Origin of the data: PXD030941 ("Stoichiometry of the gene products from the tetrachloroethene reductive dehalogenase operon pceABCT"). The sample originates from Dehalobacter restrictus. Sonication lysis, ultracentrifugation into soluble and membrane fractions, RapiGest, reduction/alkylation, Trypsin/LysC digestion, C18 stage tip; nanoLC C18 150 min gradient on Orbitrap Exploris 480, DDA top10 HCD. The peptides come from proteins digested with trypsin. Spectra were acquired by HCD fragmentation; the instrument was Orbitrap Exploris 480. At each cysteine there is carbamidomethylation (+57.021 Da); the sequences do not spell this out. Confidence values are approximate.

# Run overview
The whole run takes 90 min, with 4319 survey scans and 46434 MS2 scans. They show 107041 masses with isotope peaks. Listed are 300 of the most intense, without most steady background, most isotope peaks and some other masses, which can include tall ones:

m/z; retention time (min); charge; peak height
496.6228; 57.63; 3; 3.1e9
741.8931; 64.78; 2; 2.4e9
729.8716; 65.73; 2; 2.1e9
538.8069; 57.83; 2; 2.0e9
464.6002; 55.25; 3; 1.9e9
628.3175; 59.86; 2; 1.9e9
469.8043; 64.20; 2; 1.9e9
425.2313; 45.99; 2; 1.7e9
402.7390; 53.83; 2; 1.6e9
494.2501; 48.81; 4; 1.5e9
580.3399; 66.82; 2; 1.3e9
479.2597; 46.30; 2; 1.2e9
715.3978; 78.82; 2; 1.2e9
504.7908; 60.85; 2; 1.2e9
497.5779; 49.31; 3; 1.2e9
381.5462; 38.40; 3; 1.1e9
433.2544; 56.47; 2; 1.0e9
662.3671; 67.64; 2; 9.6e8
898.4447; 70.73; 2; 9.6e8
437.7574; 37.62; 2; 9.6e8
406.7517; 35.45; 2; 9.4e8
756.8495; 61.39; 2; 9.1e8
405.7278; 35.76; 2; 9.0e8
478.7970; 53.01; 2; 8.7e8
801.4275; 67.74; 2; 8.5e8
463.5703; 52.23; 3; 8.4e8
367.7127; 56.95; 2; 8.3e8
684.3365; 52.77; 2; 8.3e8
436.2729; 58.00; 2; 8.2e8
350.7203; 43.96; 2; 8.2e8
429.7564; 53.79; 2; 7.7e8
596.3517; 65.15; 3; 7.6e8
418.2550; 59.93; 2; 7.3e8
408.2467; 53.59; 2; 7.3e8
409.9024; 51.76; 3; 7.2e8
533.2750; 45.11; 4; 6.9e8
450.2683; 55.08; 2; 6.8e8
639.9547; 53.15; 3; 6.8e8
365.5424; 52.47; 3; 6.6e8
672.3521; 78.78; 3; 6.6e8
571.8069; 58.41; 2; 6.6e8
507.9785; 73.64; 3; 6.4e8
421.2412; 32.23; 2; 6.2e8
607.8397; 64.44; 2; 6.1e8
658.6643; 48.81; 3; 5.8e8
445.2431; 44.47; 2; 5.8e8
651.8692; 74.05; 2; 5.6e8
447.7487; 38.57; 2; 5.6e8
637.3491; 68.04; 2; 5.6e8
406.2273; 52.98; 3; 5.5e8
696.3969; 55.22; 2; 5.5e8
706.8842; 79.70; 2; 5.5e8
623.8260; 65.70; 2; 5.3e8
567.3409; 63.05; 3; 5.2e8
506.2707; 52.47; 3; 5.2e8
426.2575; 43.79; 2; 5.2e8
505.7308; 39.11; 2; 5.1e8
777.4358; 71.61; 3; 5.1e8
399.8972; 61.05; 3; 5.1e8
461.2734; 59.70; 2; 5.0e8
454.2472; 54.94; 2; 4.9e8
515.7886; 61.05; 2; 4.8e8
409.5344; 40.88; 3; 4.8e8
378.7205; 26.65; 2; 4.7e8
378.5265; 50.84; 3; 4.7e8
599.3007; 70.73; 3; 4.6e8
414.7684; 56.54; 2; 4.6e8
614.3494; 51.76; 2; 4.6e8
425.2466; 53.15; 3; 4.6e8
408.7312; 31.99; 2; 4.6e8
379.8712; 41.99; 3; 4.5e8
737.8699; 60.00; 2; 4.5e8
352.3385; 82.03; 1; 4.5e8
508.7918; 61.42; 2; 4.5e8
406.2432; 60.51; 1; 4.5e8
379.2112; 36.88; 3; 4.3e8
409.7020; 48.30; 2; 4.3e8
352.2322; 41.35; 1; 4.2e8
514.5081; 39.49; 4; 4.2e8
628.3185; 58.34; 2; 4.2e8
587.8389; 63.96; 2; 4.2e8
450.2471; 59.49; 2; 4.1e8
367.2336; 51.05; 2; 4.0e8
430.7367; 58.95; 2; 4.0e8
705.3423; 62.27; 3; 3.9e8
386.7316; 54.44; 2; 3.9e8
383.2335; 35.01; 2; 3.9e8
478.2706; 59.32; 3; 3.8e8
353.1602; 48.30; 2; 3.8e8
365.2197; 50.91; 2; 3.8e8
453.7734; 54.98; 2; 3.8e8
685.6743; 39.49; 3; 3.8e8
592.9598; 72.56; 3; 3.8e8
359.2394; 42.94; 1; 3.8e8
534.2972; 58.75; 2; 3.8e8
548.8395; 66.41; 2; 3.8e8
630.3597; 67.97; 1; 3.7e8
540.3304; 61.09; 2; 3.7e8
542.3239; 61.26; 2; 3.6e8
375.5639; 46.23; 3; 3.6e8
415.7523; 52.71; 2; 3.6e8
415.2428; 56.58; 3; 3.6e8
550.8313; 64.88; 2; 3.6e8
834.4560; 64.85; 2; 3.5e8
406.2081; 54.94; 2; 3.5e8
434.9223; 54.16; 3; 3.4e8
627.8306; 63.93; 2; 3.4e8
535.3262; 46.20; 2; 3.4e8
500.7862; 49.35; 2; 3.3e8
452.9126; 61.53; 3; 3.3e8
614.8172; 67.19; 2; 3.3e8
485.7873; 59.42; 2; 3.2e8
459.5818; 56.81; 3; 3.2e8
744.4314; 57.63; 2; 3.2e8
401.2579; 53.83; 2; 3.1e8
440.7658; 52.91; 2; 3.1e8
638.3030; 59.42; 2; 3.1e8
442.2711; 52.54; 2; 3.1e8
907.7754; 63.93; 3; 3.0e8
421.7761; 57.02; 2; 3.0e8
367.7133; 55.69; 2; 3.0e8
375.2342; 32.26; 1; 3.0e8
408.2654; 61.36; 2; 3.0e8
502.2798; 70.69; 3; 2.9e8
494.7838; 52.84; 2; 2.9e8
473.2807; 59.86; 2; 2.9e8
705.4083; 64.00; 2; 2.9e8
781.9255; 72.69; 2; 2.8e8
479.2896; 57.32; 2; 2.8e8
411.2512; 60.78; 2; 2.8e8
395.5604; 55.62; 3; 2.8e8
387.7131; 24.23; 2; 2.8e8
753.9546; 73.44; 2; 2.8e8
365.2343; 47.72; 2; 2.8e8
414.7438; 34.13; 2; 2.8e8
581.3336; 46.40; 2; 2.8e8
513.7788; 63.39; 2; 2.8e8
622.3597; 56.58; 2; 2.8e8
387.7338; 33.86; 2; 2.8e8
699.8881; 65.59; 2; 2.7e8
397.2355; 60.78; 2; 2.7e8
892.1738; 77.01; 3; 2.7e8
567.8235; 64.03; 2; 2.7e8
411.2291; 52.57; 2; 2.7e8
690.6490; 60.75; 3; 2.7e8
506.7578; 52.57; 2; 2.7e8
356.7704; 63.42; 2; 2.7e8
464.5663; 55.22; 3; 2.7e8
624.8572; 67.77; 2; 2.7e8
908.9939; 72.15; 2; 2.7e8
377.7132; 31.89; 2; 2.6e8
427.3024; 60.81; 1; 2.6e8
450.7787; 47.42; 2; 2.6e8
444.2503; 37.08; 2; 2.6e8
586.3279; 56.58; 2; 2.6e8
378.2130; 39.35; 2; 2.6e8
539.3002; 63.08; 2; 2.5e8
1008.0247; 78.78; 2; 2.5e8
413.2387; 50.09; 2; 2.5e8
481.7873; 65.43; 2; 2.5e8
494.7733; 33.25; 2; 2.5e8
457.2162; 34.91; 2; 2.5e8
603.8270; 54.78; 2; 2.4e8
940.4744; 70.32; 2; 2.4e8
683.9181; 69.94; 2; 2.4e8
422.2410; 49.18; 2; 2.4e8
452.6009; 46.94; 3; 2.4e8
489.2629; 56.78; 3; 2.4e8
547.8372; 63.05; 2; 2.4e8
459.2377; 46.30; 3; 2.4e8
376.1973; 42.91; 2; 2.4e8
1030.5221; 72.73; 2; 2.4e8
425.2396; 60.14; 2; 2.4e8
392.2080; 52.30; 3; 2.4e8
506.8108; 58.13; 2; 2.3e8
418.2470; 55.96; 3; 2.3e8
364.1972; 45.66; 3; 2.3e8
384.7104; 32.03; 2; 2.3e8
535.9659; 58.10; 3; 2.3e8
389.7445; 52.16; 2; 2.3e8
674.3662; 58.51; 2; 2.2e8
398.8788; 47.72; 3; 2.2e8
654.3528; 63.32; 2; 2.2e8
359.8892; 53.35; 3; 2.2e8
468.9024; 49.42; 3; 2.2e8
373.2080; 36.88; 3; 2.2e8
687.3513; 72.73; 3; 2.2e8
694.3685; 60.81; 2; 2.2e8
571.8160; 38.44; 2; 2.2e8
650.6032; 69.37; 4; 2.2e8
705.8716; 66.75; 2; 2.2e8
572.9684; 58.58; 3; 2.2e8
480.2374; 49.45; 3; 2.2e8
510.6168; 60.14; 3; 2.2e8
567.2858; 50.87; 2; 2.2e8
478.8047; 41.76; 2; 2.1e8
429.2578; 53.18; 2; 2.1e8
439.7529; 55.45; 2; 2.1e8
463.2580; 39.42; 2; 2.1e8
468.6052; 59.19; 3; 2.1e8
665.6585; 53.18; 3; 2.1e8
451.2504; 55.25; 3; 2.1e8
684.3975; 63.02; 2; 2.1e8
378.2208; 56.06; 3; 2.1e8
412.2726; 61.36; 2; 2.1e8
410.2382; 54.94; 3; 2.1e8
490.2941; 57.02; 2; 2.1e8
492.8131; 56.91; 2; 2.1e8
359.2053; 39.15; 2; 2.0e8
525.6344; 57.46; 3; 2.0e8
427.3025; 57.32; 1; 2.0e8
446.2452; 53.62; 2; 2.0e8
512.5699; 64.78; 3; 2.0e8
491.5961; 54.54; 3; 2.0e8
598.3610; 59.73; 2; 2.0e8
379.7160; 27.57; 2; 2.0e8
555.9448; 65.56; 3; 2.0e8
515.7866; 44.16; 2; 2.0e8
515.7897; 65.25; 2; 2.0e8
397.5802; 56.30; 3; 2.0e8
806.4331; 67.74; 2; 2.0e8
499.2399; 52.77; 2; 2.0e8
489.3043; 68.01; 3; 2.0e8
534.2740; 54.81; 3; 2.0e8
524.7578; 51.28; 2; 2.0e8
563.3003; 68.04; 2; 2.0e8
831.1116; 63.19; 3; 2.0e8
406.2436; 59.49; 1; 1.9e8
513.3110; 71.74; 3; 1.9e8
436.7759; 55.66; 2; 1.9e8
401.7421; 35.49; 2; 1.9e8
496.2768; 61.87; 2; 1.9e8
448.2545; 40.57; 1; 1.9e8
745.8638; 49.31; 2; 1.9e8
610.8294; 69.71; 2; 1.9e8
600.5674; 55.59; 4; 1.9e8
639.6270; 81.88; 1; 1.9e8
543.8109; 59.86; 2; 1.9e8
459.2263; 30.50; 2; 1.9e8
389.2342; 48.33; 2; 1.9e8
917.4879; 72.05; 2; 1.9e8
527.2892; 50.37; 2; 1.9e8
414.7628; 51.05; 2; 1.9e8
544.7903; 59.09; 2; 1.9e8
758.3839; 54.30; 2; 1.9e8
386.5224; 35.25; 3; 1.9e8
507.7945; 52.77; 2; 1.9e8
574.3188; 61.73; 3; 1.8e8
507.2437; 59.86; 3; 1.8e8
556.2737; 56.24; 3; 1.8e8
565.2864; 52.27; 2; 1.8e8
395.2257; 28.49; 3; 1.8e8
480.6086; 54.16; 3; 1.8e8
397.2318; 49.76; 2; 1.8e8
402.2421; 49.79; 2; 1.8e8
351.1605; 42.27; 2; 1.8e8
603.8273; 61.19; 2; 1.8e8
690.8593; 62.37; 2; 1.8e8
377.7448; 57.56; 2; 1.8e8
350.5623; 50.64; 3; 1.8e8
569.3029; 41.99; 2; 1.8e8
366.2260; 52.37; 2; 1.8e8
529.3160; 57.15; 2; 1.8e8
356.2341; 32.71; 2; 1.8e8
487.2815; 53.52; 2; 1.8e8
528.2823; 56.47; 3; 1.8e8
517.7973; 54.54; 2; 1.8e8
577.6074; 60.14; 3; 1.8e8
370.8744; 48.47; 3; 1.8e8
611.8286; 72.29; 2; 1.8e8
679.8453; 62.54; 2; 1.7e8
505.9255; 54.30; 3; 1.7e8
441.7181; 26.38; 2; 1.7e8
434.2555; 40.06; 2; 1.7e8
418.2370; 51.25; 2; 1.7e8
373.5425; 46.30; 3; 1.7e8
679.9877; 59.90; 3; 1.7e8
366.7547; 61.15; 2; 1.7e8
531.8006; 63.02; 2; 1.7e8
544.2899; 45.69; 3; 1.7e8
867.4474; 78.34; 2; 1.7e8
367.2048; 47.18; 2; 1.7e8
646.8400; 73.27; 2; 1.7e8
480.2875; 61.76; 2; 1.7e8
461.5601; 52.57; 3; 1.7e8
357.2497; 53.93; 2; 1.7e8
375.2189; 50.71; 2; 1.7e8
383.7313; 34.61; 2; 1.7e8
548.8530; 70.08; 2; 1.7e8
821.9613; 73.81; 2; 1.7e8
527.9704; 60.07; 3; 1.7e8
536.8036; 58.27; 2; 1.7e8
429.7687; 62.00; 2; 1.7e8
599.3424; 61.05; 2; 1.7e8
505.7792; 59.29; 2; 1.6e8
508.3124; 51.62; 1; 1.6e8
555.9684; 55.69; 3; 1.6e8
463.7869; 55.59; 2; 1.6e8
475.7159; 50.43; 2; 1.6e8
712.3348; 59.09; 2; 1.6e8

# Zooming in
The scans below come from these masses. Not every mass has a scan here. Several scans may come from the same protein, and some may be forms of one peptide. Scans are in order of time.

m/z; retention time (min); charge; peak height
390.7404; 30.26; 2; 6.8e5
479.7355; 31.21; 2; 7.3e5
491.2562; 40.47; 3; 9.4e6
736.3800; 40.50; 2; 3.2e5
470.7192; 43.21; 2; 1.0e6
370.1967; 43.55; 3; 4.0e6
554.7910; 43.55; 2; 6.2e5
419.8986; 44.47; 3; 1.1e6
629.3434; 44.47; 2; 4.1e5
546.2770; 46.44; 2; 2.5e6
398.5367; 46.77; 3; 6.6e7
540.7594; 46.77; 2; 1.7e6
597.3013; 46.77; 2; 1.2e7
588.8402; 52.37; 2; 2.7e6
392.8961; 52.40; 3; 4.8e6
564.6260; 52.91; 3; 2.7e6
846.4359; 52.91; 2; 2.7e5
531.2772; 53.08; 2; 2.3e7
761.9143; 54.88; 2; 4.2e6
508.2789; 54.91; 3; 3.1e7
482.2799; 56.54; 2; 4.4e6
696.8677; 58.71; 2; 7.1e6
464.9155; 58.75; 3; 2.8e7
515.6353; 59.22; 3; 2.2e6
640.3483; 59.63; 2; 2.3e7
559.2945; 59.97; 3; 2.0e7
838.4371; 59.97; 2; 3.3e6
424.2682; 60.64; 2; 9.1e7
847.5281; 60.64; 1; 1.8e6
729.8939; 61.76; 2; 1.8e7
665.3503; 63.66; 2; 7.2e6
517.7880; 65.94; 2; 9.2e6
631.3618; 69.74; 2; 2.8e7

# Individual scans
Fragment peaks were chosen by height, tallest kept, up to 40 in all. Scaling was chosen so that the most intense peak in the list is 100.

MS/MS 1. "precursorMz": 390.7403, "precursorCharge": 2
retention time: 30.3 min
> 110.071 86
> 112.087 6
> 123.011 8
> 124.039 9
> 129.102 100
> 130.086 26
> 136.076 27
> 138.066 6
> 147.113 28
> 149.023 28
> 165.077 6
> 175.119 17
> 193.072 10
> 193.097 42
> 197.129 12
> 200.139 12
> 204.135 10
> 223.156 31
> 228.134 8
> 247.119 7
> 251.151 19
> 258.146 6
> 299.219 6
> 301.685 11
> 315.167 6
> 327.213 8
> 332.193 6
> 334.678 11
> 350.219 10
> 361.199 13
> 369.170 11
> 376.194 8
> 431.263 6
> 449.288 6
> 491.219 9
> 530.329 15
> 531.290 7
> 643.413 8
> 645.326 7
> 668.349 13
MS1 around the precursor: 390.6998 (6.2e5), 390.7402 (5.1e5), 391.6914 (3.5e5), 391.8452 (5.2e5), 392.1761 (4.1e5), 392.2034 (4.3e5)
Peak identities:
y1-H2O: 129.102
imm(H): 110.071
a2: 223.156
y1: 147.113
y1-NH3: 130.086
b2: 251.151
y5: 530.329
y2: 204.135
b3: 350.219
y6: 643.413
b4: 449.288
y4: 431.263
y3-NH3: 315.167
y3: 332.193
Top candidate: HIVVQGK (confident, 99%)
Protein: YicC family protein (GQ588_11175, A0A857DM09)

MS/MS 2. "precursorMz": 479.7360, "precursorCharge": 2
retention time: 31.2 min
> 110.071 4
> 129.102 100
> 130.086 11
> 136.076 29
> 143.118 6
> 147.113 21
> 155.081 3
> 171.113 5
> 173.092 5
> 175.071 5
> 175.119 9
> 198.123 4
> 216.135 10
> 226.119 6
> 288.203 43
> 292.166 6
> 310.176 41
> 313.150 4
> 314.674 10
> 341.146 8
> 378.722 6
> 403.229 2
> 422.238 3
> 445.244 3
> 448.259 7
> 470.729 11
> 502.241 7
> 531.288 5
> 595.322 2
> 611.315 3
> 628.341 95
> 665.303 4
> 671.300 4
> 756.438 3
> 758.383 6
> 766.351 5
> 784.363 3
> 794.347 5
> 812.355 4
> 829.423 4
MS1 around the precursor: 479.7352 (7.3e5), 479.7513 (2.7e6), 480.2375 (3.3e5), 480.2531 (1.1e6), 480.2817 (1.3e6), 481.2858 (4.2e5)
Peak identities:
y1-H2O: 129.102
imm(Y): 136.076
y1: 147.113
precursor-H2O^2: 470.729
y1-NH3: 130.086
b4-H2O: 502.241
y5: 758.383
b6-H2O: 794.347
a2: 173.092
b6: 812.355
b5-H2O: 665.303
y6: 829.423
a6: 784.363
y4: 595.322
Top candidate: EAYRYEK (confident, 99%)
Protein: Uncharacterized protein (GQ588_09750, A0A857DKH6)

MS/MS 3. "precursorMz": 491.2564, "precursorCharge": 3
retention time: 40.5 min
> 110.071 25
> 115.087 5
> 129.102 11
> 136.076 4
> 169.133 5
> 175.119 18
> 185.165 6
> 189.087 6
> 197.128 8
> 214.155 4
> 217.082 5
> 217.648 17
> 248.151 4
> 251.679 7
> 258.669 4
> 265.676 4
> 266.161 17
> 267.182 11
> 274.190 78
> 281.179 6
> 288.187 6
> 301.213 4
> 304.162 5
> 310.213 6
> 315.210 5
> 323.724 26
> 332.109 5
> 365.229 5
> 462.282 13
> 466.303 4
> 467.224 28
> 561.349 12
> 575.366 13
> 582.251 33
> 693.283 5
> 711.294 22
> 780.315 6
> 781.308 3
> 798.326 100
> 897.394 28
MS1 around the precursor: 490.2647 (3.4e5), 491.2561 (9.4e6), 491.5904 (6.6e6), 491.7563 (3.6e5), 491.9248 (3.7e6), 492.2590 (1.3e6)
Peak identities:
y6: 798.326
y4: 582.251
y7: 897.394
y3: 467.224
imm(H): 110.071
y5: 711.294
y1: 175.119
b2: 266.161
b5: 575.366
b4: 462.282
internal PV: 197.128
internal SE-CO: 189.087
internal PVI: 310.213
b5^2: 288.187
y6-H2O: 780.315
internal SED: 332.109
internal SE: 217.082
internal PV-CO: 169.133
y5-H2O: 693.283
y2: 304.162
imm(Y): 136.076
b2-H2O: 248.151
Top candidate: HKPVIVSEDYER (confident, 99%)
Protein: Uncharacterized protein (GQ588_09750, A0A857DKH6)

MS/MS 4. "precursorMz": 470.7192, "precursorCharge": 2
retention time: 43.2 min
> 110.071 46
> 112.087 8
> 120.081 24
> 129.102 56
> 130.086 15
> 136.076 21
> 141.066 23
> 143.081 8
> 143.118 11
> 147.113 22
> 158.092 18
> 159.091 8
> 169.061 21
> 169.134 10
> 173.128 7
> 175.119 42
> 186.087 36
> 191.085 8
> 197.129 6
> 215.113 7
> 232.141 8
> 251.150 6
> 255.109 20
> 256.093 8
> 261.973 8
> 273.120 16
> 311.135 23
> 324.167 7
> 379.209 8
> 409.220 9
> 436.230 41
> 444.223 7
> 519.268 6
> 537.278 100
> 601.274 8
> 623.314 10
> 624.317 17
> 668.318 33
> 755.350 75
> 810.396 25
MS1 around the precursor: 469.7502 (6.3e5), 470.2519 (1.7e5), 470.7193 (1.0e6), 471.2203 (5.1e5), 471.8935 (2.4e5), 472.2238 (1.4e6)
Peak identities:
y5: 537.278
y7: 755.350
y1: 175.119
y4: 436.230
b2: 186.087
y6: 668.318
imm(F): 120.081
b2-NH3: 169.061
b3-H2O: 255.109
a2: 158.092
b3: 273.120
b3-NH3: 256.093
imm(R-NH3): 112.087
y3: 379.209
y2: 232.141
y2-NH3: 215.113
y5-H2O: 519.268
Top candidate: ANSMTGFGR (confident, 99%)
Protein: YicC family protein (GQ588_11175, A0A857DM09)

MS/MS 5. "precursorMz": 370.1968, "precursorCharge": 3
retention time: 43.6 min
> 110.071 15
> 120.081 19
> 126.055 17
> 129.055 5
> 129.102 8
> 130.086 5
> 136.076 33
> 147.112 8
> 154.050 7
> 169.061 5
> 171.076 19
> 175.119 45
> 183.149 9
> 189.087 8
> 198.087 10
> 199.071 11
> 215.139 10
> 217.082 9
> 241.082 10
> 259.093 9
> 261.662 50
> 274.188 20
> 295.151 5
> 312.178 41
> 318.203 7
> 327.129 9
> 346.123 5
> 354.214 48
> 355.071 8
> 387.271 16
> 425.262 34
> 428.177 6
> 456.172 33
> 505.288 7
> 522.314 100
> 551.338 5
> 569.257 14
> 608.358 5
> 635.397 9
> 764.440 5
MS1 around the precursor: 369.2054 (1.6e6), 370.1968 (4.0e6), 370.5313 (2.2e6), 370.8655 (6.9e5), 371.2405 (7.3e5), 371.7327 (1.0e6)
Peak identities:
y4: 522.314
y4^2: 261.662
y1: 175.119
y2: 312.178
y3: 425.262
b4-H2O: 456.172
imm(H): 110.071
b5-H2O: 569.257
b2-NH3: 199.071
b2-H2O: 198.087
internal EE-H2O: 241.082
internal EE: 259.093
internal SE: 217.082
b3-H2O: 327.129
y5: 635.397
internal SE-CO: 189.087
y4-NH3: 505.288
y5^2: 318.203
y6: 764.440
internal SEE: 346.123
y2-NH3: 295.151
Top candidate: QSEELPLHR (confident, 99%)
Protein: Uncharacterized protein (GQ588_09750, A0A857DKH6)

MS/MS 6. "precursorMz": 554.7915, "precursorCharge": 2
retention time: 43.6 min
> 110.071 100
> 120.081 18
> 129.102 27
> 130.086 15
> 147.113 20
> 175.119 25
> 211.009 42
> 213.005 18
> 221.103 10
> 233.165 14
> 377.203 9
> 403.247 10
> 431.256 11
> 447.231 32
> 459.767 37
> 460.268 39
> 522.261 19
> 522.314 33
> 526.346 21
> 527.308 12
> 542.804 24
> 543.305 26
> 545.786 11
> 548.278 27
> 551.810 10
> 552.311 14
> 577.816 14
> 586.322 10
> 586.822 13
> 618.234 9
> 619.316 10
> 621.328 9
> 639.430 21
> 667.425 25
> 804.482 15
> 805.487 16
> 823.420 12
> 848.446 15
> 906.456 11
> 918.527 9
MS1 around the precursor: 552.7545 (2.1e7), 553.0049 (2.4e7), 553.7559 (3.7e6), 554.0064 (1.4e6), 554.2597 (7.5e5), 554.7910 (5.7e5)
Peak identities:
imm(H): 110.071
y4: 522.314
y1: 175.119
precursor-H2O^2: 545.786
Top candidate: QSEELPLHR (possible, 60%); or MDKKDITEK picked at isotope +1 (unlikely, 15%); or anything else (unlikely, 25%)
The fragments do not clearly separate these candidates.
Protein: Uncharacterized protein (GQ588_09750, A0A857DKH6), if the peptide is right

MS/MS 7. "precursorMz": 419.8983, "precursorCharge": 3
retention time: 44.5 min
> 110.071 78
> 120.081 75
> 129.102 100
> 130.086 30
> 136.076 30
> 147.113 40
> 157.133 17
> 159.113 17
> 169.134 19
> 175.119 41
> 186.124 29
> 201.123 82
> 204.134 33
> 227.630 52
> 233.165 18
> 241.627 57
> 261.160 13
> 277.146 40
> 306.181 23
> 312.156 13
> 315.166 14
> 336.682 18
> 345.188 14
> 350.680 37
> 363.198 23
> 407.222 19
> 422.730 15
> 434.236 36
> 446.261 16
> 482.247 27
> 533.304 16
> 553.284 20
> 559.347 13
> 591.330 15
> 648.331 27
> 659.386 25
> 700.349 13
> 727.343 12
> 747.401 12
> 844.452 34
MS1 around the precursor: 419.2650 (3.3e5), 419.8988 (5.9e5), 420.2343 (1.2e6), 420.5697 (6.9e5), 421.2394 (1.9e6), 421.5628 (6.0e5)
Peak identities:
a2: 201.123
y1: 175.119
y4: 434.236
y8: 844.452
y6: 648.331
y3: 363.198
y5: 533.304
y8^2: 422.730
y3-H2O: 345.188
internal PVD: 312.156
y7: 747.401
Top candidate: DIGKPVDVATSR (confident, 99%)
Protein: Carbamoyl phosphate synthase small chain (carA, A0A857DF99)

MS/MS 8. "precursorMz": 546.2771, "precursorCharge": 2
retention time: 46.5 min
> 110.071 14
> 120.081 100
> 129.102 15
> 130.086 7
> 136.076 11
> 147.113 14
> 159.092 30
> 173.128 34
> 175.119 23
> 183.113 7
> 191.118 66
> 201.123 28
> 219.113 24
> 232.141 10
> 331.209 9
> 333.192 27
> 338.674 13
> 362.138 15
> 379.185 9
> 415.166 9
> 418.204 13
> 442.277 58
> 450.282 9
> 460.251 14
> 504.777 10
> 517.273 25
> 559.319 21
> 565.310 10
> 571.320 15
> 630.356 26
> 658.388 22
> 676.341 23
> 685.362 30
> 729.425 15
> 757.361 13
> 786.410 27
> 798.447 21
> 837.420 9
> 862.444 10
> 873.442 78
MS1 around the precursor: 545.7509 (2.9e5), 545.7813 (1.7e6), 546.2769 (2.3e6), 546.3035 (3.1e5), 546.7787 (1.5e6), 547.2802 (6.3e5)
Peak identities:
imm(F): 120.081
y8: 873.442
a2: 191.118
y4: 442.277
y6: 685.362
y7: 786.410
b2: 219.113
y1: 175.119
y5: 571.320
y2: 232.141
Top candidate: AFSTNEPIGR (confident, 99%)
Protein: YicC family protein (GQ588_11175, A0A857DM09)

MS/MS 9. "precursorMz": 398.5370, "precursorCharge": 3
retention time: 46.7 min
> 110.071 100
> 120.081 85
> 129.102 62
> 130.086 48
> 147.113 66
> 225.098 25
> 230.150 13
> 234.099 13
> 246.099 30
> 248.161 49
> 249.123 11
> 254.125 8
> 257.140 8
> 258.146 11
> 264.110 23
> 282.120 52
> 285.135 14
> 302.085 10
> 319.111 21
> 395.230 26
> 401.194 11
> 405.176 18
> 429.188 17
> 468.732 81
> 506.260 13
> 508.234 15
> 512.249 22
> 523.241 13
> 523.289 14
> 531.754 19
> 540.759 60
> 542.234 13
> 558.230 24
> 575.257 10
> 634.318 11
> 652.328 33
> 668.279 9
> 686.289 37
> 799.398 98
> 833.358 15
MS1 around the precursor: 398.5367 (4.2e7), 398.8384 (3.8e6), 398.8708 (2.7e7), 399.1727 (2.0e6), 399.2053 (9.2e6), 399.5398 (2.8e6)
Peak identities:
imm(H): 110.071
y6: 799.398
imm(F): 120.081
y7^2: 468.732
y1: 147.113
y1-H2O: 129.102
y9^2: 540.759
internal GSH: 282.120
y2: 248.161
y1-NH3: 130.086
y5: 652.328
y3: 395.230
internal SH: 225.098
internal GSH-H2O: 264.110
y8^2: 512.249
y9-H2O^2: 531.754
internal FEQ: 405.176
internal GSHF: 429.188
y4: 523.289
internal HF: 285.135
internal HFEQ: 542.234
y4-NH3: 506.260
a3: 230.150
internal FT: 249.123
y5-H2O: 634.318
b3: 258.146
internal HF-CO: 257.140
Top candidate: LGSHFEQFTK (confident, 99%)
Protein: YicC family protein (GQ588_11175, A0A857DM09)

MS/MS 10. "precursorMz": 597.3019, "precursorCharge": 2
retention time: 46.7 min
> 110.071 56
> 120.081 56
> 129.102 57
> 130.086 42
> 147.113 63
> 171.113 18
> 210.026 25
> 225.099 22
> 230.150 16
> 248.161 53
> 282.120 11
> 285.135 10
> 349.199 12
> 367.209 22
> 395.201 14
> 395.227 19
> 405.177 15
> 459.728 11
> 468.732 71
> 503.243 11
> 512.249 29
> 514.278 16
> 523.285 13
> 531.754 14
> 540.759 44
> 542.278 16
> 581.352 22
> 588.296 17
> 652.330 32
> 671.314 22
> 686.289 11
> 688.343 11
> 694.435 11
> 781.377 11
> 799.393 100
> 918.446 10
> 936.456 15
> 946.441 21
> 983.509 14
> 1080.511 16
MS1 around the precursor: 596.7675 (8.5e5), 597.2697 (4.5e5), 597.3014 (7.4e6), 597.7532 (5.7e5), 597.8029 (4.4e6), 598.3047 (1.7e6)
Same neutral mass as scan 9, in a different charge state and at about the same time. Shared peaks include that scan's y2, y3, y4, y5, y6, y7^2, y8^2 and y9^2.
Peak identities:
y6: 799.393
y7^2: 468.732
y1: 147.113
y1-H2O: 129.102
imm(F): 120.081
imm(H): 110.071
y2: 248.161
y9^2: 540.759
y1-NH3: 130.086
y5: 652.330
y8^2: 512.249
a4: 367.209
internal SH: 225.099
b6: 671.314
b8: 946.441
y3: 395.227
b2: 171.113
precursor-H2O^2: 588.296
a3: 230.150
b5: 542.278
y9: 1080.511
a5: 514.278
y7: 936.456
internal FEQ: 405.177
b4: 395.201
y9-H2O^2: 531.754
y4: 523.285
internal GSH: 282.120
y7-H2O^2: 459.728
y8-H2O^2: 503.243
y7-H2O: 918.446
internal HF: 285.135
Top candidate: LGSHFEQFTK (confident, 99%)
Protein: YicC family protein (GQ588_11175, A0A857DM09)

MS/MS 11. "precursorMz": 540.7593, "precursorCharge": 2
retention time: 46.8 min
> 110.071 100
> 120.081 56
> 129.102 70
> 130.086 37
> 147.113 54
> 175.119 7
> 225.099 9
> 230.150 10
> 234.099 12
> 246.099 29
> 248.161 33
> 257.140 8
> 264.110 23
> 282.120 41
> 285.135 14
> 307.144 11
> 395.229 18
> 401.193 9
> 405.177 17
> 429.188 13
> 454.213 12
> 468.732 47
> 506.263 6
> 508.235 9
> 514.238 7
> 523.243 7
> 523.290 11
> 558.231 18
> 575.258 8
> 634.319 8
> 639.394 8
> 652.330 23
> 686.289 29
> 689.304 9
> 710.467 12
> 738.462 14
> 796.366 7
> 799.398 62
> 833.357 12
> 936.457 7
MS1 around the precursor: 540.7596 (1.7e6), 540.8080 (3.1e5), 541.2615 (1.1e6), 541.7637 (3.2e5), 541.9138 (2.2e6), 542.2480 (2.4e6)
Against scan 9, the neutral mass is about 113.09 Da lighter. The two peak together, so the shorter may have broken off the longer in the ion source. Shared peaks include scan 9's y1, y2, y3, y4, y5, y6 and y7^2.
Peak identities:
imm(H): 110.071
y1-H2O: 129.102
y6: 799.398
imm(F): 120.081
y1: 147.113
y7^2: 468.732
b3: 282.120
y1-NH3: 130.086
y2: 248.161
b6: 686.289
y5: 652.330
b3-H2O: 264.110
y3: 395.229
b5: 558.231
internal FEQ: 405.177
internal HF: 285.135
b4: 429.188
b7: 833.357
y4: 523.290
y2-H2O: 230.150
a4: 401.193
internal SH: 225.099
internal HF-CO: 257.140
y5-H2O: 634.319
y7: 936.457
y4-NH3: 506.263
Top candidate: GSHFEQFTK (confident, 99%)
Protein: YicC family protein (GQ588_11175, A0A857DM09)

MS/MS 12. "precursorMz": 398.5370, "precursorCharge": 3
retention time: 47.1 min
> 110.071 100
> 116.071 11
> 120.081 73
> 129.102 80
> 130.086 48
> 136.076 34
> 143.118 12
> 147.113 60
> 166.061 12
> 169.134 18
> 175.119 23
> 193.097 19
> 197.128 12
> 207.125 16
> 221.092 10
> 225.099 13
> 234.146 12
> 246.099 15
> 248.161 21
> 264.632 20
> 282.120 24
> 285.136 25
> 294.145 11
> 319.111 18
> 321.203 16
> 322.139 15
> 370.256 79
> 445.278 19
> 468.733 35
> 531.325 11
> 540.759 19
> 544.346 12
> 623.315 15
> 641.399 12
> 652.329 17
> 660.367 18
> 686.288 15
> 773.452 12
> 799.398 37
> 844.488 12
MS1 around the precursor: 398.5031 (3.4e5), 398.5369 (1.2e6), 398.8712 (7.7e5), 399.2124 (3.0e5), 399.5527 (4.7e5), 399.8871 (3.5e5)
Same precursor as scan 9 and at about the same time. Recurring here: that scan's y1, y2, y5, y6, y7^2 and y9^2.
Peak identities:
imm(H): 110.071
y1-H2O: 129.102
imm(F): 120.081
y1: 147.113
y1-NH3: 130.086
y6: 799.398
y7^2: 468.733
internal HF: 285.136
internal GSH: 282.120
y2: 248.161
y9^2: 540.759
y5: 652.329
internal SH: 225.099
a2: 143.118
y2-NH3^2: 116.071
Top candidate: LGSHFEQFTK (confident, 99%)
Protein: YicC family protein (GQ588_11175, A0A857DM09)
Apparently also in the isolation window: MGYALEEVRK (3+, m/z 399.21): y4 531.325, y5 660.367, y6 773.452, y7 844.488

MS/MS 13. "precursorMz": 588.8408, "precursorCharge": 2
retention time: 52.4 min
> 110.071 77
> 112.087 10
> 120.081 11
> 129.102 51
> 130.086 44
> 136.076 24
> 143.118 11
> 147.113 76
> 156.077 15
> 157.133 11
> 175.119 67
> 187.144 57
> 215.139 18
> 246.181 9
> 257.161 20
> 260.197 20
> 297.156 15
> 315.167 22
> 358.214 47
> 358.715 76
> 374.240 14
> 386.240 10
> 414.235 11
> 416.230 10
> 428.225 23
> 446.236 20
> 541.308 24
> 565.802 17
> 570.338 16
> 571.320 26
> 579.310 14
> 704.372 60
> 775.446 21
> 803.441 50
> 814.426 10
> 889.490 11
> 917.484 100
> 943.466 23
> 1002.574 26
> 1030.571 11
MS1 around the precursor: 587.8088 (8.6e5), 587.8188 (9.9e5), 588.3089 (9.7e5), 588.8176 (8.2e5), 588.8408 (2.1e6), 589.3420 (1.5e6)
Peak identities:
b8: 917.484
y1: 147.113
b6: 704.372
y1-H2O: 129.102
b7: 803.441
y1-NH3: 130.086
a9: 1002.574
b5: 541.308
imm(Y): 136.076
b4: 428.225
a7: 775.446
y2: 260.197
y3: 374.240
a8: 889.490
b9: 1030.571
imm(R-NH3): 112.087
Top candidate: GRVDIYVNIK (confident, 99%)
Protein: YicC family protein (GQ588_11175, A0A857DM09)

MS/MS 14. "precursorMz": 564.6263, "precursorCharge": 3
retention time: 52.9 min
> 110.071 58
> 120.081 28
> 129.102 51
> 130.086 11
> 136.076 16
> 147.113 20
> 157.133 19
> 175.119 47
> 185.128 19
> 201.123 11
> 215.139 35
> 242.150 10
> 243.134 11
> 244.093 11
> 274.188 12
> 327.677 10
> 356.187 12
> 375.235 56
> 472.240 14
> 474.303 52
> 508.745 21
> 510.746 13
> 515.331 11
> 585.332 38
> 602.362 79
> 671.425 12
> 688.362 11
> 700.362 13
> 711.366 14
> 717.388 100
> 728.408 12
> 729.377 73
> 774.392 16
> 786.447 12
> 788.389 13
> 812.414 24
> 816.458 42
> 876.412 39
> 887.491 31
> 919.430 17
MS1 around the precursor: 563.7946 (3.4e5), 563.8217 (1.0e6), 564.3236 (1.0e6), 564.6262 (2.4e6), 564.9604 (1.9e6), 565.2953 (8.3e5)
Peak identities:
y6: 717.388
y5: 602.362
b7: 729.377
y3: 375.235
y4: 474.303
y1: 175.119
y7: 816.458
b8: 876.412
b8-CH4SO: 812.414
b7-H2O: 711.366
b4: 472.240
y6-NH3: 700.362
y2: 274.188
b7-H2O^2: 356.187
internal DQ: 244.093
internal LS: 201.123
b6-H2O^2: 327.677
Top candidate: KLDDLSGM[+15.9949]VDQVTVR (confident, 99%)
Protein: YicC family protein (GQ588_11175, A0A857DM09)

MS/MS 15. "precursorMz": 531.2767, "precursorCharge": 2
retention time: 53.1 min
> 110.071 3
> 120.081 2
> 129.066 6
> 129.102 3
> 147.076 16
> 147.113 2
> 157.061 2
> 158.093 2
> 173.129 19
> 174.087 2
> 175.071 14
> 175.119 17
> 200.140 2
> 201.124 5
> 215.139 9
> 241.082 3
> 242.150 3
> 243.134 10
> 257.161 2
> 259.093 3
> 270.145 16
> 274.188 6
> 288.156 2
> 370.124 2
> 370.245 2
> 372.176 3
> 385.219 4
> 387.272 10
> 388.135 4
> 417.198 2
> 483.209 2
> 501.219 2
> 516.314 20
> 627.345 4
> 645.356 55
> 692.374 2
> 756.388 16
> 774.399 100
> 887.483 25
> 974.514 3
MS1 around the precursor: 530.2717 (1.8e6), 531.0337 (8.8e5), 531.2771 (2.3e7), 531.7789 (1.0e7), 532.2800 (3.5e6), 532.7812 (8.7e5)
Peak identities:
y6: 774.399
y5: 645.356
y7: 887.483
y4: 516.314
internal SI-CO: 173.129
y1: 175.119
a2: 147.076
b3-H2O: 270.145
y6-H2O: 756.388
b2: 175.071
internal IE: 243.134
y3: 387.272
internal IE-CO: 215.139
y2: 274.188
internal SI: 201.124
y5-H2O: 627.345
internal EEE: 388.135
y8: 974.514
internal IEE: 372.176
internal EE: 259.093
internal EE-H2O: 241.082
b3: 288.156
internal IEEE: 501.219
b2-H2O: 157.061
internal EEE-H2O: 370.124
y2-NH3: 257.161
y3-NH3: 370.245
b4: 417.198
y1-NH3: 158.093
Top candidate: SSIEEELVR (confident, 99%)
Protein: YicC family protein (GQ588_11175, A0A857DM09)

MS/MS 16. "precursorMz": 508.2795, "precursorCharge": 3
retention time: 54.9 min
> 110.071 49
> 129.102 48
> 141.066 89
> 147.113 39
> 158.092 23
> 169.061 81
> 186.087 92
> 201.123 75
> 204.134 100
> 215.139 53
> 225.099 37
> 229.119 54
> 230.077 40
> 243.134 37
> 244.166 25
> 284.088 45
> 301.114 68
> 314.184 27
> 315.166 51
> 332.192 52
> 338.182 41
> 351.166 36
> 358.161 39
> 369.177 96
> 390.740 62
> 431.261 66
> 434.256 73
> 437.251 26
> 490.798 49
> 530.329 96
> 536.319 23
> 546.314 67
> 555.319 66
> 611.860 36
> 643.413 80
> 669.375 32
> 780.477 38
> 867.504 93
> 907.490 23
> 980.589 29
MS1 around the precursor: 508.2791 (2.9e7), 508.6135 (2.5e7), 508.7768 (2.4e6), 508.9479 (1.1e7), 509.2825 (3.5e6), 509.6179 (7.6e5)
Relative to scan 1, the neutral mass is about 742.35 Da heavier. The peaks in common include scan 1's y1, y2, y3, y4, y5 and y6.
Peak identities:
y2: 204.134
y5: 530.329
y8: 867.504
b2: 186.087
b2-NH3: 169.061
y6: 643.413
internal IS: 201.123
y8^2: 434.256
b3: 301.114
y10-H2O^2: 546.314
y4: 431.261
y10^2: 555.319
y7^2: 390.740
internal DL: 229.119
internal LE-CO: 215.139
y3: 332.192
y3-NH3: 315.166
imm(H): 110.071
y9^2: 490.798
y1-H2O: 129.102
b3-NH3: 284.088
internal ISH: 338.182
internal ND: 230.077
internal DLE: 358.161
y1: 147.113
y7: 780.477
internal SH: 225.099
internal LE: 243.134
y11^2: 611.860
y12^2: 669.375
y9: 980.589
y3-H2O: 314.184
internal SHIV: 437.251
a2: 158.092
Top candidate: ANDLEISHIVVQGK (confident, 99%)
Protein: YicC family protein (GQ588_11175, A0A857DM09)

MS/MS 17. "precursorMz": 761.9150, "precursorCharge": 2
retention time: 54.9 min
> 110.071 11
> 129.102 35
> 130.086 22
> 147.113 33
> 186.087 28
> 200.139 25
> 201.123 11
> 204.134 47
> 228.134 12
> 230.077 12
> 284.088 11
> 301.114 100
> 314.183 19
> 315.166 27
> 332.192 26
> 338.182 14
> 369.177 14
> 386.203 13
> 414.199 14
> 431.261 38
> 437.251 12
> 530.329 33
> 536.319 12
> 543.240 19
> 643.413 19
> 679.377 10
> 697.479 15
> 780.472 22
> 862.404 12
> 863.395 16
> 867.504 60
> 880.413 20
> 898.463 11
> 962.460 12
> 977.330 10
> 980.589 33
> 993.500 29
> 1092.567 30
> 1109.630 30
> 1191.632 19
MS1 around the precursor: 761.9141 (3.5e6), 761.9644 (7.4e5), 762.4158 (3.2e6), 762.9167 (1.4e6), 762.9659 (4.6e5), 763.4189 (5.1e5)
Same neutral mass as scan 16, at another charge and at about the same time. The peaks in common include that scan's y2, y3, y4, y5, y6, y7, y8 and y9.
Peak identities:
b3: 301.114
y8: 867.504
y2: 204.134
y4: 431.261
y1-H2O: 129.102
y1: 147.113
y9: 980.589
y5: 530.329
b10: 1092.567
y10: 1109.630
b9: 993.500
b2: 186.087
y3-NH3: 315.166
y3: 332.192
internal VQ-CO: 200.139
y7: 780.472
y1-NH3: 130.086
b8: 880.413
y3-H2O: 314.183
b5: 543.240
y6: 643.413
b11: 1191.632
b8-NH3: 863.395
internal ISH: 338.182
b4: 414.199
a4: 386.203
internal VQ: 228.134
internal SHIV: 437.251
b8-H2O: 862.404
internal ND: 230.077
imm(H): 110.071
b3-NH3: 284.088
internal IS: 201.123
Top candidate: ANDLEISHIVVQGK (confident, 99%)
Protein: YicC family protein (GQ588_11175, A0A857DM09)

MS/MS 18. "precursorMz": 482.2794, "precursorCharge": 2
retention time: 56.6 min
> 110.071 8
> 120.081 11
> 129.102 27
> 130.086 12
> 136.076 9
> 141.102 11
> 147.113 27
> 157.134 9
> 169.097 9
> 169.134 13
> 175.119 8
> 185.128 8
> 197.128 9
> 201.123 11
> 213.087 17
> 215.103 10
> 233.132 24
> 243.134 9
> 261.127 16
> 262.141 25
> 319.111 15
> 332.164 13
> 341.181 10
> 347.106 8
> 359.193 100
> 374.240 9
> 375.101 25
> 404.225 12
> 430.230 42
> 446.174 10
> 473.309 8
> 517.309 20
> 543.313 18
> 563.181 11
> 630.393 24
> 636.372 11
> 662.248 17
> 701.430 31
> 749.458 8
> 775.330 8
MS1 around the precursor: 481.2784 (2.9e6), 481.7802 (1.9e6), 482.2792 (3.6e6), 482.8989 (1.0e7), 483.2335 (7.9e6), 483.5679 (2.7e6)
Relative to scan 13, this peptide measures about 213.12 Da lighter. Recurring here: scan 13's y1 and y3. Moved by the same mass: scan 13's b4 to 215.103 (b2 here).
Peak identities:
y1: 147.113
y1-H2O: 129.102
y1-NH3: 130.086
y5: 636.372
b2: 215.103
imm(Y): 136.076
y3: 374.240
y6: 749.458
y4: 473.309
Top candidate: VDIYVNIK (probable, 90%)
Protein: YicC family protein (GQ588_11175, A0A857DM09)

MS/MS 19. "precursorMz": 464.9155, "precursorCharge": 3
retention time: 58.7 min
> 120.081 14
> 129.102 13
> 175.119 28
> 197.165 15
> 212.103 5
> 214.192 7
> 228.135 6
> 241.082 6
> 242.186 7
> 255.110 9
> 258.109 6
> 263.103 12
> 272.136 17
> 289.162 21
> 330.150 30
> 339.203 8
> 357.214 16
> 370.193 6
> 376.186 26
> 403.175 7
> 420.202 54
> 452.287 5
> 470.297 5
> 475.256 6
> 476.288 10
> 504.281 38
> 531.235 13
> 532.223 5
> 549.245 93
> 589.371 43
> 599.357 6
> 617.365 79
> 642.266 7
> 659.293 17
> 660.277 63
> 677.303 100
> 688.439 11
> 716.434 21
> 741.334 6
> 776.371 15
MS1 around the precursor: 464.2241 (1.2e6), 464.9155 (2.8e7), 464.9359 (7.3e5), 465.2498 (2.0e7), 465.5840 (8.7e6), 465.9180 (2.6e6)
Peak identities:
y5: 677.303
y4: 549.245
b5: 617.365
y5-NH3: 660.277
y3: 420.202
a5: 589.371
b4: 504.281
y5-H2O^2: 330.150
y1: 175.119
internal LDF: 376.186
y2: 289.162
b6: 716.434
y5-H2O: 659.293
y2-NH3: 272.136
b3: 357.214
y6: 776.371
imm(F): 120.081
y4-H2O: 531.235
internal DF: 263.103
a6: 688.439
a4: 476.288
b3-H2O: 339.203
a2: 214.192
y3-NH3: 403.175
b2: 242.186
internal VQ: 228.135
b5-H2O: 599.357
internal DFLV: 475.256
internal QE: 258.109
y4-NH3: 532.223
Top candidate: KLDFLVQEMNR (confident, 99%)
Protein: YicC family protein (GQ588_11175, A0A857DM09)

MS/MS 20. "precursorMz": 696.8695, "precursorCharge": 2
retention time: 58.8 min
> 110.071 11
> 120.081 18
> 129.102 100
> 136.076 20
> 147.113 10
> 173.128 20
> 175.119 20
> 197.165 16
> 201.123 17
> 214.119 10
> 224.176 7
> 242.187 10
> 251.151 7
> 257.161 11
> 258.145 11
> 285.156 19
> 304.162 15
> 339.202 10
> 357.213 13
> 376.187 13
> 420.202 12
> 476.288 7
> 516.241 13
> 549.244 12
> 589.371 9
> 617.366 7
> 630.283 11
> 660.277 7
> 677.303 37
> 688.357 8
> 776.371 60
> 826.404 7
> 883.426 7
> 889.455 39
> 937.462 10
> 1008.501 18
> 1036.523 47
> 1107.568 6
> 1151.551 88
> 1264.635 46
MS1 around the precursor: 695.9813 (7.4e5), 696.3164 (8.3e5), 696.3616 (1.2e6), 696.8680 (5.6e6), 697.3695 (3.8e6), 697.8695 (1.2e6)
Same neutral mass as scan 19, in a different charge state and at about the same time. Shared peaks include scan 19's b2, b3, b5, y1, y3, y4, y5 and y6.
Peak identities:
y9: 1151.551
y6: 776.371
y8: 1036.523
y10: 1264.635
y7: 889.455
y5: 677.303
y1: 175.119
imm(F): 120.081
internal LDF: 376.187
b3: 357.213
y4: 549.244
y3: 420.202
b3-H2O: 339.202
b2: 242.187
a5: 589.371
precursor-NH3^2: 688.357
b2-H2O: 224.176
y5-NH3: 660.277
b5: 617.366
Top candidate: KLDFLVQEMNR (confident, 99%)
Protein: YicC family protein (GQ588_11175, A0A857DM09)
Apparently also in the isolation window: VGGAVATAFDQIDK (2+, m/z 696.36): y1 147.113, b3 214.119, b4 285.156, y8 937.462, y9 1008.501, y10 1107.568

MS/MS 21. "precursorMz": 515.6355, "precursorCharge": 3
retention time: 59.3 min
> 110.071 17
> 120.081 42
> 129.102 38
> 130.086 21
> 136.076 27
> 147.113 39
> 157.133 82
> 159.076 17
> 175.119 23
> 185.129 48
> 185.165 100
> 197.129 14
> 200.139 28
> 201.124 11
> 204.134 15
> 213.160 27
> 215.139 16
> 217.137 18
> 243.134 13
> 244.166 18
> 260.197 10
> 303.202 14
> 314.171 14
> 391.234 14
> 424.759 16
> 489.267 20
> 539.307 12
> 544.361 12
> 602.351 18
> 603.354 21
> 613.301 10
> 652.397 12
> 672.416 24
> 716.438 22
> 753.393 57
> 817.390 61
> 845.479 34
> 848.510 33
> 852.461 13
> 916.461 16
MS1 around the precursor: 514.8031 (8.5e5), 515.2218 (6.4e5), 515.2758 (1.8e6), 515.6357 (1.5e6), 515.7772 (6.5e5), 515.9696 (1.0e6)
Peak identities:
a2: 157.133
b2: 185.129
y7: 848.510
y1: 175.119
imm(H): 110.071
y7^2: 424.759
y4: 539.307
Top candidate: LANEVGLPVIIHNR (probable, 85%); or anything else (unlikely, 15%)
Protein: YchF/TatD family DNA exonuclease (GQ588_00885, A0A857DFB2)
Apparently also in the isolation window: ALEIIADVGK (2+, m/z 514.80): y1 147.113, y2 204.134, y3 303.202, b3 314.171, y5 489.267, y6 602.351

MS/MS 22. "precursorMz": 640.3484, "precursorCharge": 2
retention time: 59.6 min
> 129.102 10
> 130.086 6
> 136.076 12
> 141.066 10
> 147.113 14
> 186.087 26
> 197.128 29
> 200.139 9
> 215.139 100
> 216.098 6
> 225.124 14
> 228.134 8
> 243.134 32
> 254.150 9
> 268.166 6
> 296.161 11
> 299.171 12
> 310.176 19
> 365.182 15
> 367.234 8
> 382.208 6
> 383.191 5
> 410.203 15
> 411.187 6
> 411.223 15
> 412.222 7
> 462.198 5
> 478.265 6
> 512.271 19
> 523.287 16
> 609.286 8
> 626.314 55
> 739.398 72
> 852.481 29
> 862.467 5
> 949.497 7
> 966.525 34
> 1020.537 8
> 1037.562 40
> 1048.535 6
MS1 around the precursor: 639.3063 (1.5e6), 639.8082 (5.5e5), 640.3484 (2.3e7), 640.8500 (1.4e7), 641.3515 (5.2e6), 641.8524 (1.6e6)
Peak identities:
a2: 215.139
y6: 739.398
y5: 626.314
y9: 1037.562
y8: 966.525
b2: 243.134
y7: 852.481
internal AN: 186.087
y4: 512.271
y2: 310.176
b5-H2O: 523.287
b4-H2O: 410.203
y3: 411.223
y1: 147.113
b2-H2O: 225.124
internal LAN: 299.171
imm(Y): 136.076
b3-H2O: 296.161
y1-H2O: 129.102
internal NL-CO: 200.139
internal NL: 228.134
y9-NH3: 1020.537
y5-NH3: 609.286
y8-NH3: 949.497
internal NT: 216.098
b4-NH3: 411.187
y1-NH3: 130.086
Top candidate: ELANLLNTTYK (confident, 99%)
Protein: YicC family protein (GQ588_11175, A0A857DM09)

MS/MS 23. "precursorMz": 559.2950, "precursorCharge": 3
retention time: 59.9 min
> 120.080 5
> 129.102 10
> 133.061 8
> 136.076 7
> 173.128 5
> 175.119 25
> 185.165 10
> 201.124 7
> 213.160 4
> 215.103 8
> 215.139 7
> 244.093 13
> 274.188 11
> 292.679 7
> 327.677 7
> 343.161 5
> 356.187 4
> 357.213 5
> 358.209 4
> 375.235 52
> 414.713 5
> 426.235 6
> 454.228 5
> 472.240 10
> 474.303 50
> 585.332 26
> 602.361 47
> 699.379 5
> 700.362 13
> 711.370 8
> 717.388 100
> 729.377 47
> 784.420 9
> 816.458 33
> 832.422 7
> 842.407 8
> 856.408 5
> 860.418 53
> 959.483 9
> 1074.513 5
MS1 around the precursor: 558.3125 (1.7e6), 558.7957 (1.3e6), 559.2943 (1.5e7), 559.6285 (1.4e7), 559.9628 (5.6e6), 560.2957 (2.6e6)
Relative to scan 14, this peptide measures about 15.99 Da lighter. The peaks in common include that scan's b7, y1, y2, y3, y4, y5, y6 and y7. Shifted by that mass: that scan's b8 to 860.418.
Peak identities:
y6: 717.388
b8: 860.418
y3: 375.235
y4: 474.303
b7: 729.377
y5: 602.361
y7: 816.458
y1: 175.119
y6-NH3: 700.362
internal DQ: 244.093
y2: 274.188
b4: 472.240
b9: 959.483
b7-H2O: 711.370
b8-H2O: 842.407
internal VD: 215.103
y5-H2O^2: 292.679
internal LS: 201.124
b6-H2O^2: 327.677
a8: 832.422
internal VDQ: 343.161
y6-H2O: 699.379
internal LS-CO: 173.128
b10: 1074.513
b4-H2O: 454.228
b3: 357.213
y3-NH3: 358.209
b7-H2O^2: 356.187
Top candidate: KLDDLSGMVDQVTVR (confident, 99%)
Protein: YicC family protein (GQ588_11175, A0A857DM09)

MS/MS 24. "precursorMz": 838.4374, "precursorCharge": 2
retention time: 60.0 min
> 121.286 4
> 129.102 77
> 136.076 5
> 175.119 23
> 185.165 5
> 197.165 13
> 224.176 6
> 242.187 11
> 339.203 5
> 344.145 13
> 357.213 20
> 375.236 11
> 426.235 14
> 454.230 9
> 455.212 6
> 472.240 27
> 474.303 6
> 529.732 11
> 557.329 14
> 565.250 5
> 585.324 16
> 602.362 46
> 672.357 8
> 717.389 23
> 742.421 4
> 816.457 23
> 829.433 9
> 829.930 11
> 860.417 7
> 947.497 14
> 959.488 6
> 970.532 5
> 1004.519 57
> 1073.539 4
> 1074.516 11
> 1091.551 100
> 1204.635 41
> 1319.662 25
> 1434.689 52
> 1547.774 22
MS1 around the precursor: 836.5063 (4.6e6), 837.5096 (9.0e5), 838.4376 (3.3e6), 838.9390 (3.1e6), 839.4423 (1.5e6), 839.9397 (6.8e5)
The same neutral mass as scan 23, at another charge and at about the same time. The peaks in common include scan 23's b9, b10, y1, y3, y4, y5, y6 and y7.
Peak identities:
y10: 1091.551
y9: 1004.519
y13: 1434.689
y5: 602.362
y11: 1204.635
b4: 472.240
y12: 1319.662
y1: 175.119
y6: 717.389
y7: 816.457
y14: 1547.774
b3: 357.213
b5: 585.324
y8: 947.497
a5: 557.329
internal LDD: 344.145
precursor-NH3^2: 829.930
b2: 242.187
b10: 1074.516
y3: 375.236
b4-H2O: 454.230
precursor-H2O^2: 829.433
b6: 672.357
b8: 860.417
b4-NH3: 455.212
b2-H2O: 224.176
y4: 474.303
b9: 959.488
b3-H2O: 339.203
y10-H2O: 1073.539
Top candidate: KLDDLSGMVDQVTVR (confident, 99%)
Protein: YicC family protein (GQ588_11175, A0A857DM09)

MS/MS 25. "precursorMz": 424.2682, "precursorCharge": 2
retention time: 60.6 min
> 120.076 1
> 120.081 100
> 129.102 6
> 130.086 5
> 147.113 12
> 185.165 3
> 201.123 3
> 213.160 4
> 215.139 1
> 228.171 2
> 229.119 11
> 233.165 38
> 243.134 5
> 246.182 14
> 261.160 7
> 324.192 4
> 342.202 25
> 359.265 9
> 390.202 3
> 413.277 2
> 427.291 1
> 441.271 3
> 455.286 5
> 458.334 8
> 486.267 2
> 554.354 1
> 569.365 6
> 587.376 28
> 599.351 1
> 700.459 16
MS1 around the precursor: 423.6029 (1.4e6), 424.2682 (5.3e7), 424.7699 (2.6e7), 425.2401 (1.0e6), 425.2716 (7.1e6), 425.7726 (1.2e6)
Peak identities:
imm(F): 120.081
a2: 233.165
y5: 587.376
internal LEV: 342.202
y6: 700.459
y2: 246.182
y1: 147.113
internal EV: 229.119
y3: 359.265
y4: 458.334
b2: 261.160
y1-H2O: 129.102
y5-H2O: 569.365
internal LE: 243.134
internal LEVL: 455.286
y1-NH3: 130.086
internal LEV-H2O: 324.192
internal VL: 213.160
internal EVLV: 441.271
internal EV-CO: 201.123
b3: 390.202
internal VL-CO: 185.165
y2-H2O: 228.171
internal LE-CO: 215.139
Top candidate: FLEVLVK (confident, 99%)
Protein: YicC family protein (GQ588_11175, A0A857DM09)

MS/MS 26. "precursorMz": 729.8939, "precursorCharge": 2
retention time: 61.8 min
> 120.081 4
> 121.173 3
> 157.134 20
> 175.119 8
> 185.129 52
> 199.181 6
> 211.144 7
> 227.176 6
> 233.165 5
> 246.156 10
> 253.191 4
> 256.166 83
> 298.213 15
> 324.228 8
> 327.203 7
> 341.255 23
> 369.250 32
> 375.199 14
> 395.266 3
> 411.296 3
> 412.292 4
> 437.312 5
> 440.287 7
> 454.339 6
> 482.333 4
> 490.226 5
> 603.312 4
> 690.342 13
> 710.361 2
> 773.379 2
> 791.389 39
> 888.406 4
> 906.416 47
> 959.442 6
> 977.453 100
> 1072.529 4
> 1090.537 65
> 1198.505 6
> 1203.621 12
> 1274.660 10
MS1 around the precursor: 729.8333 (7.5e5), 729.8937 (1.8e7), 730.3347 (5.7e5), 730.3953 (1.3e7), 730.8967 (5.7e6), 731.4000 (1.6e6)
Peak identities:
y9: 977.453
b3: 256.166
y10: 1090.537
b2: 185.129
y8: 906.416
y7: 791.389
b4: 369.250
a4: 341.255
a2: 157.134
internal ALL: 298.213
y3: 375.199
y6: 690.342
y11: 1203.621
y2: 246.156
y12: 1274.660
y1: 175.119
internal LL: 227.176
internal LL-CO: 199.181
y9-H2O: 959.442
a5: 454.339
y4: 490.226
b5: 482.333
y8-H2O: 888.406
y5: 603.312
y10-H2O: 1072.529
y7-H2O: 773.379
Top candidate: LAALLADTSLDEAR (confident, 99%)
Protein: YicC family protein (GQ588_11175, A0A857DM09)

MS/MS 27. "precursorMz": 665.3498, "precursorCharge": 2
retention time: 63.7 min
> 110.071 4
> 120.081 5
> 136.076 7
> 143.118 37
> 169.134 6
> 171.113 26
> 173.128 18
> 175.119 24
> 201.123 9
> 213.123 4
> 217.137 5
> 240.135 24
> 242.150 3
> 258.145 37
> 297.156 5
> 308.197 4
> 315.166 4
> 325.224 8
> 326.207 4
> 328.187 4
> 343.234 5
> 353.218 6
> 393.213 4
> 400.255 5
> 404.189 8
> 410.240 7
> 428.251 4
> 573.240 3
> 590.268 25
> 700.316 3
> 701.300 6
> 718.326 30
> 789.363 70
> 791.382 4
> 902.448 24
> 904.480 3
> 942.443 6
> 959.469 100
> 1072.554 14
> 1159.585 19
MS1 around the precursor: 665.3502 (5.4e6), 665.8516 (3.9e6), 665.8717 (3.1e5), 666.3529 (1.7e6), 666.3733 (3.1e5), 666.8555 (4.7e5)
Peak identities:
y8: 959.469
y6: 789.363
a2: 143.118
b3: 258.145
y5: 718.326
b2: 171.113
y4: 590.268
y1: 175.119
b3-H2O: 240.135
y7: 902.448
y10: 1159.585
internal LS-CO: 173.128
y9: 1072.554
internal LS: 201.123
y3: 404.189
b5-H2O: 410.240
b4-H2O: 353.218
y5-NH3: 701.300
y8-NH3: 942.443
a5: 400.255
b5: 428.251
y4-NH3: 573.240
y5-H2O: 700.316
internal GLA: 242.150
Top candidate: GLSLGLAQWNDR (confident, 99%)
Protein: Uncharacterized protein (GQ588_09750, A0A857DKH6)

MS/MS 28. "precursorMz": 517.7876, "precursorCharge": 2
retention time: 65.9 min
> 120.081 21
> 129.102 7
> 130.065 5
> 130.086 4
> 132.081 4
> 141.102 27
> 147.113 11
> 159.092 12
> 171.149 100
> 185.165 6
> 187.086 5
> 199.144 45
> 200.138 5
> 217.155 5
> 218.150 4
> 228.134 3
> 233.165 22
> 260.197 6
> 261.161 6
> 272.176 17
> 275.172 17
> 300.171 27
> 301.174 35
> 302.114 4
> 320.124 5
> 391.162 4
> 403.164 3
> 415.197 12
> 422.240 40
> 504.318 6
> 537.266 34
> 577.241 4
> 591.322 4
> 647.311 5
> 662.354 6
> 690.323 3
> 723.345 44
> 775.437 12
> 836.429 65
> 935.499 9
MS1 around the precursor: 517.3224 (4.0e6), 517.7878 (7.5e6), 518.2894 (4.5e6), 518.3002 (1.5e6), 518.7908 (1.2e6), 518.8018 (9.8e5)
Peak identities:
a2: 171.149
y7: 836.429
b2: 199.144
y6: 723.345
y4: 422.240
y5: 537.266
internal LW: 300.171
imm(F): 120.081
internal LW-CO: 272.176
y3: 275.172
internal LWD: 415.197
imm(W): 159.092
y1: 147.113
y8: 935.499
y1-H2O: 129.102
internal DFG: 320.124
y2-H2O: 200.138
internal DFGA: 391.162
internal WD: 302.114
y2: 218.150
y1-NH3: 130.086
Top candidate: VVLWDFGAK (confident, 99%)
Protein: Carbamoyl phosphate synthase small chain (carA, A0A857DF99)

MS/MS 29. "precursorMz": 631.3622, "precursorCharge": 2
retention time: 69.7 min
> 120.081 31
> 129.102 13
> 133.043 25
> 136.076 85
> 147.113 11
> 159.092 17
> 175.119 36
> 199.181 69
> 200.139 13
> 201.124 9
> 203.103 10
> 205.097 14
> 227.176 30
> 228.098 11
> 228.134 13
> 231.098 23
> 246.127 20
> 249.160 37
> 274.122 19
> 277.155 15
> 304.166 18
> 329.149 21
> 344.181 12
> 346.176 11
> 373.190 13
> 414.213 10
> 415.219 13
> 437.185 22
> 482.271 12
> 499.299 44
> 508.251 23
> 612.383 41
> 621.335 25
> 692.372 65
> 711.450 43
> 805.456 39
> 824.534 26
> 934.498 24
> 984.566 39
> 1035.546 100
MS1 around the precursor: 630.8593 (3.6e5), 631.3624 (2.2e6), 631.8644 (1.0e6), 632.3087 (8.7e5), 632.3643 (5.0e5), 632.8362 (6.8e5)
Peak identities:
y9: 1035.546
a2: 199.181
y6: 692.372
y7: 805.456
y1: 175.119
imm(F): 120.081
b2: 227.176
y5: 621.335
y8: 934.498
internal TE: 231.098
y4: 508.251
internal TEIA: 415.219
internal ITE: 344.181
internal TE-CO: 203.103
Top candidate: LITEIAIFADR (confident, 99%)
Protein: YicC family protein (GQ588_11175, A0A857DM09)
Apparently also in the isolation window: YLCLVLPLRN (2+, m/z 630.86): b2 277.155, b3 437.185, y4 499.299, y5 612.383, y6 711.450, y7 824.534, y8 984.566

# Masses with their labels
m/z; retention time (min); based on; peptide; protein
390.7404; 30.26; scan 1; HIVVQGK; YicC family protein (A0A857DM09)
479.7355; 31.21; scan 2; EAYRYEK; Uncharacterized protein (A0A857DKH6)
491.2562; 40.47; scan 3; HKPVIVSEDYER; Uncharacterized protein (A0A857DKH6)
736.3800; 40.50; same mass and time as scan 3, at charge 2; HKPVIVSEDYER; Uncharacterized protein (A0A857DKH6)
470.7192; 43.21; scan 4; ANSMTGFGR; YicC family protein (A0A857DM09)
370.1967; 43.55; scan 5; QSEELPLHR; Uncharacterized protein (A0A857DKH6)
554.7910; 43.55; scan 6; QSEELPLHR (uncertain); Uncharacterized protein (A0A857DKH6), if the peptide is right
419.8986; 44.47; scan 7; DIGKPVDVATSR; carA
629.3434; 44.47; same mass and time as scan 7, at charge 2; DIGKPVDVATSR; carA
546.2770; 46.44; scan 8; AFSTNEPIGR; YicC family protein (A0A857DM09)
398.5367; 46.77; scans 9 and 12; LGSHFEQFTK; YicC family protein (A0A857DM09)
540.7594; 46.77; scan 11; GSHFEQFTK; YicC family protein (A0A857DM09)
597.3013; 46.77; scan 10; LGSHFEQFTK; YicC family protein (A0A857DM09)
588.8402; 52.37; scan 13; GRVDIYVNIK; YicC family protein (A0A857DM09)
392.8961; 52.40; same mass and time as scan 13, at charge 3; GRVDIYVNIK; YicC family protein (A0A857DM09)
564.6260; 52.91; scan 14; KLDDLSGM[+15.9949]VDQVTVR; YicC family protein (A0A857DM09)
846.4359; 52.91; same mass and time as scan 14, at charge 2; KLDDLSGM[+15.9949]VDQVTVR; YicC family protein (A0A857DM09)
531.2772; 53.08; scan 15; SSIEEELVR; YicC family protein (A0A857DM09)
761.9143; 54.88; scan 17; ANDLEISHIVVQGK; YicC family protein (A0A857DM09)
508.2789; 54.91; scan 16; ANDLEISHIVVQGK; YicC family protein (A0A857DM09)
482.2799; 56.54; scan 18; VDIYVNIK; YicC family protein (A0A857DM09)
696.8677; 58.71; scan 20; KLDFLVQEMNR; YicC family protein (A0A857DM09)
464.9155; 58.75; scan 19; KLDFLVQEMNR; YicC family protein (A0A857DM09)
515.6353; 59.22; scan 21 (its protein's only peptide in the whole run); LANEVGLPVIIHNR; YchF/TatD family DNA exonuclease (A0A857DFB2) (rests on one peptide)
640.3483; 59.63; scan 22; ELANLLNTTYK; YicC family protein (A0A857DM09)
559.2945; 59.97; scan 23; KLDDLSGMVDQVTVR; YicC family protein (A0A857DM09)
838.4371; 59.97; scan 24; KLDDLSGMVDQVTVR; YicC family protein (A0A857DM09)
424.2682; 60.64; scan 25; FLEVLVK; YicC family protein (A0A857DM09)
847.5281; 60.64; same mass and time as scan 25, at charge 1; FLEVLVK; YicC family protein (A0A857DM09)
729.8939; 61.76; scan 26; LAALLADTSLDEAR; YicC family protein (A0A857DM09)
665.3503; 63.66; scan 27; GLSLGLAQWNDR; Uncharacterized protein (A0A857DKH6)
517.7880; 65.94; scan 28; VVLWDFGAK; carA
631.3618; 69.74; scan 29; LITEIAIFADR; YicC family protein (A0A857DM09)

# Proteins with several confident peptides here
- Scans 1, 4, 8, 9, 10, 11, 12, 13, 14, 15, 16, 17, 18, 19, 20, 22, 23, 24, 25, 26 and 29: 15 peptides of YicC family protein (GQ588_11175, A0A857DM09). These scans cover residues 2-10, 31-37, 60-69, 94-104, 162-176, 192-256 and 265-278 of its 292 residues.
- Scans 2, 3, 5 and 27: 4 peptides of Uncharacterized protein (GQ588_09750, A0A857DKH6). These scans cover residues 9-20, 33-44, 64-72 and 89-95 of its 159 residues. Scan 6 may belong here too.
- Scans 7 and 28: 2 peptides of Carbamoyl phosphate synthase small chain (carA, A0A857DF99). These scans cover residues 186-197 and 211-219 of its 399 residues.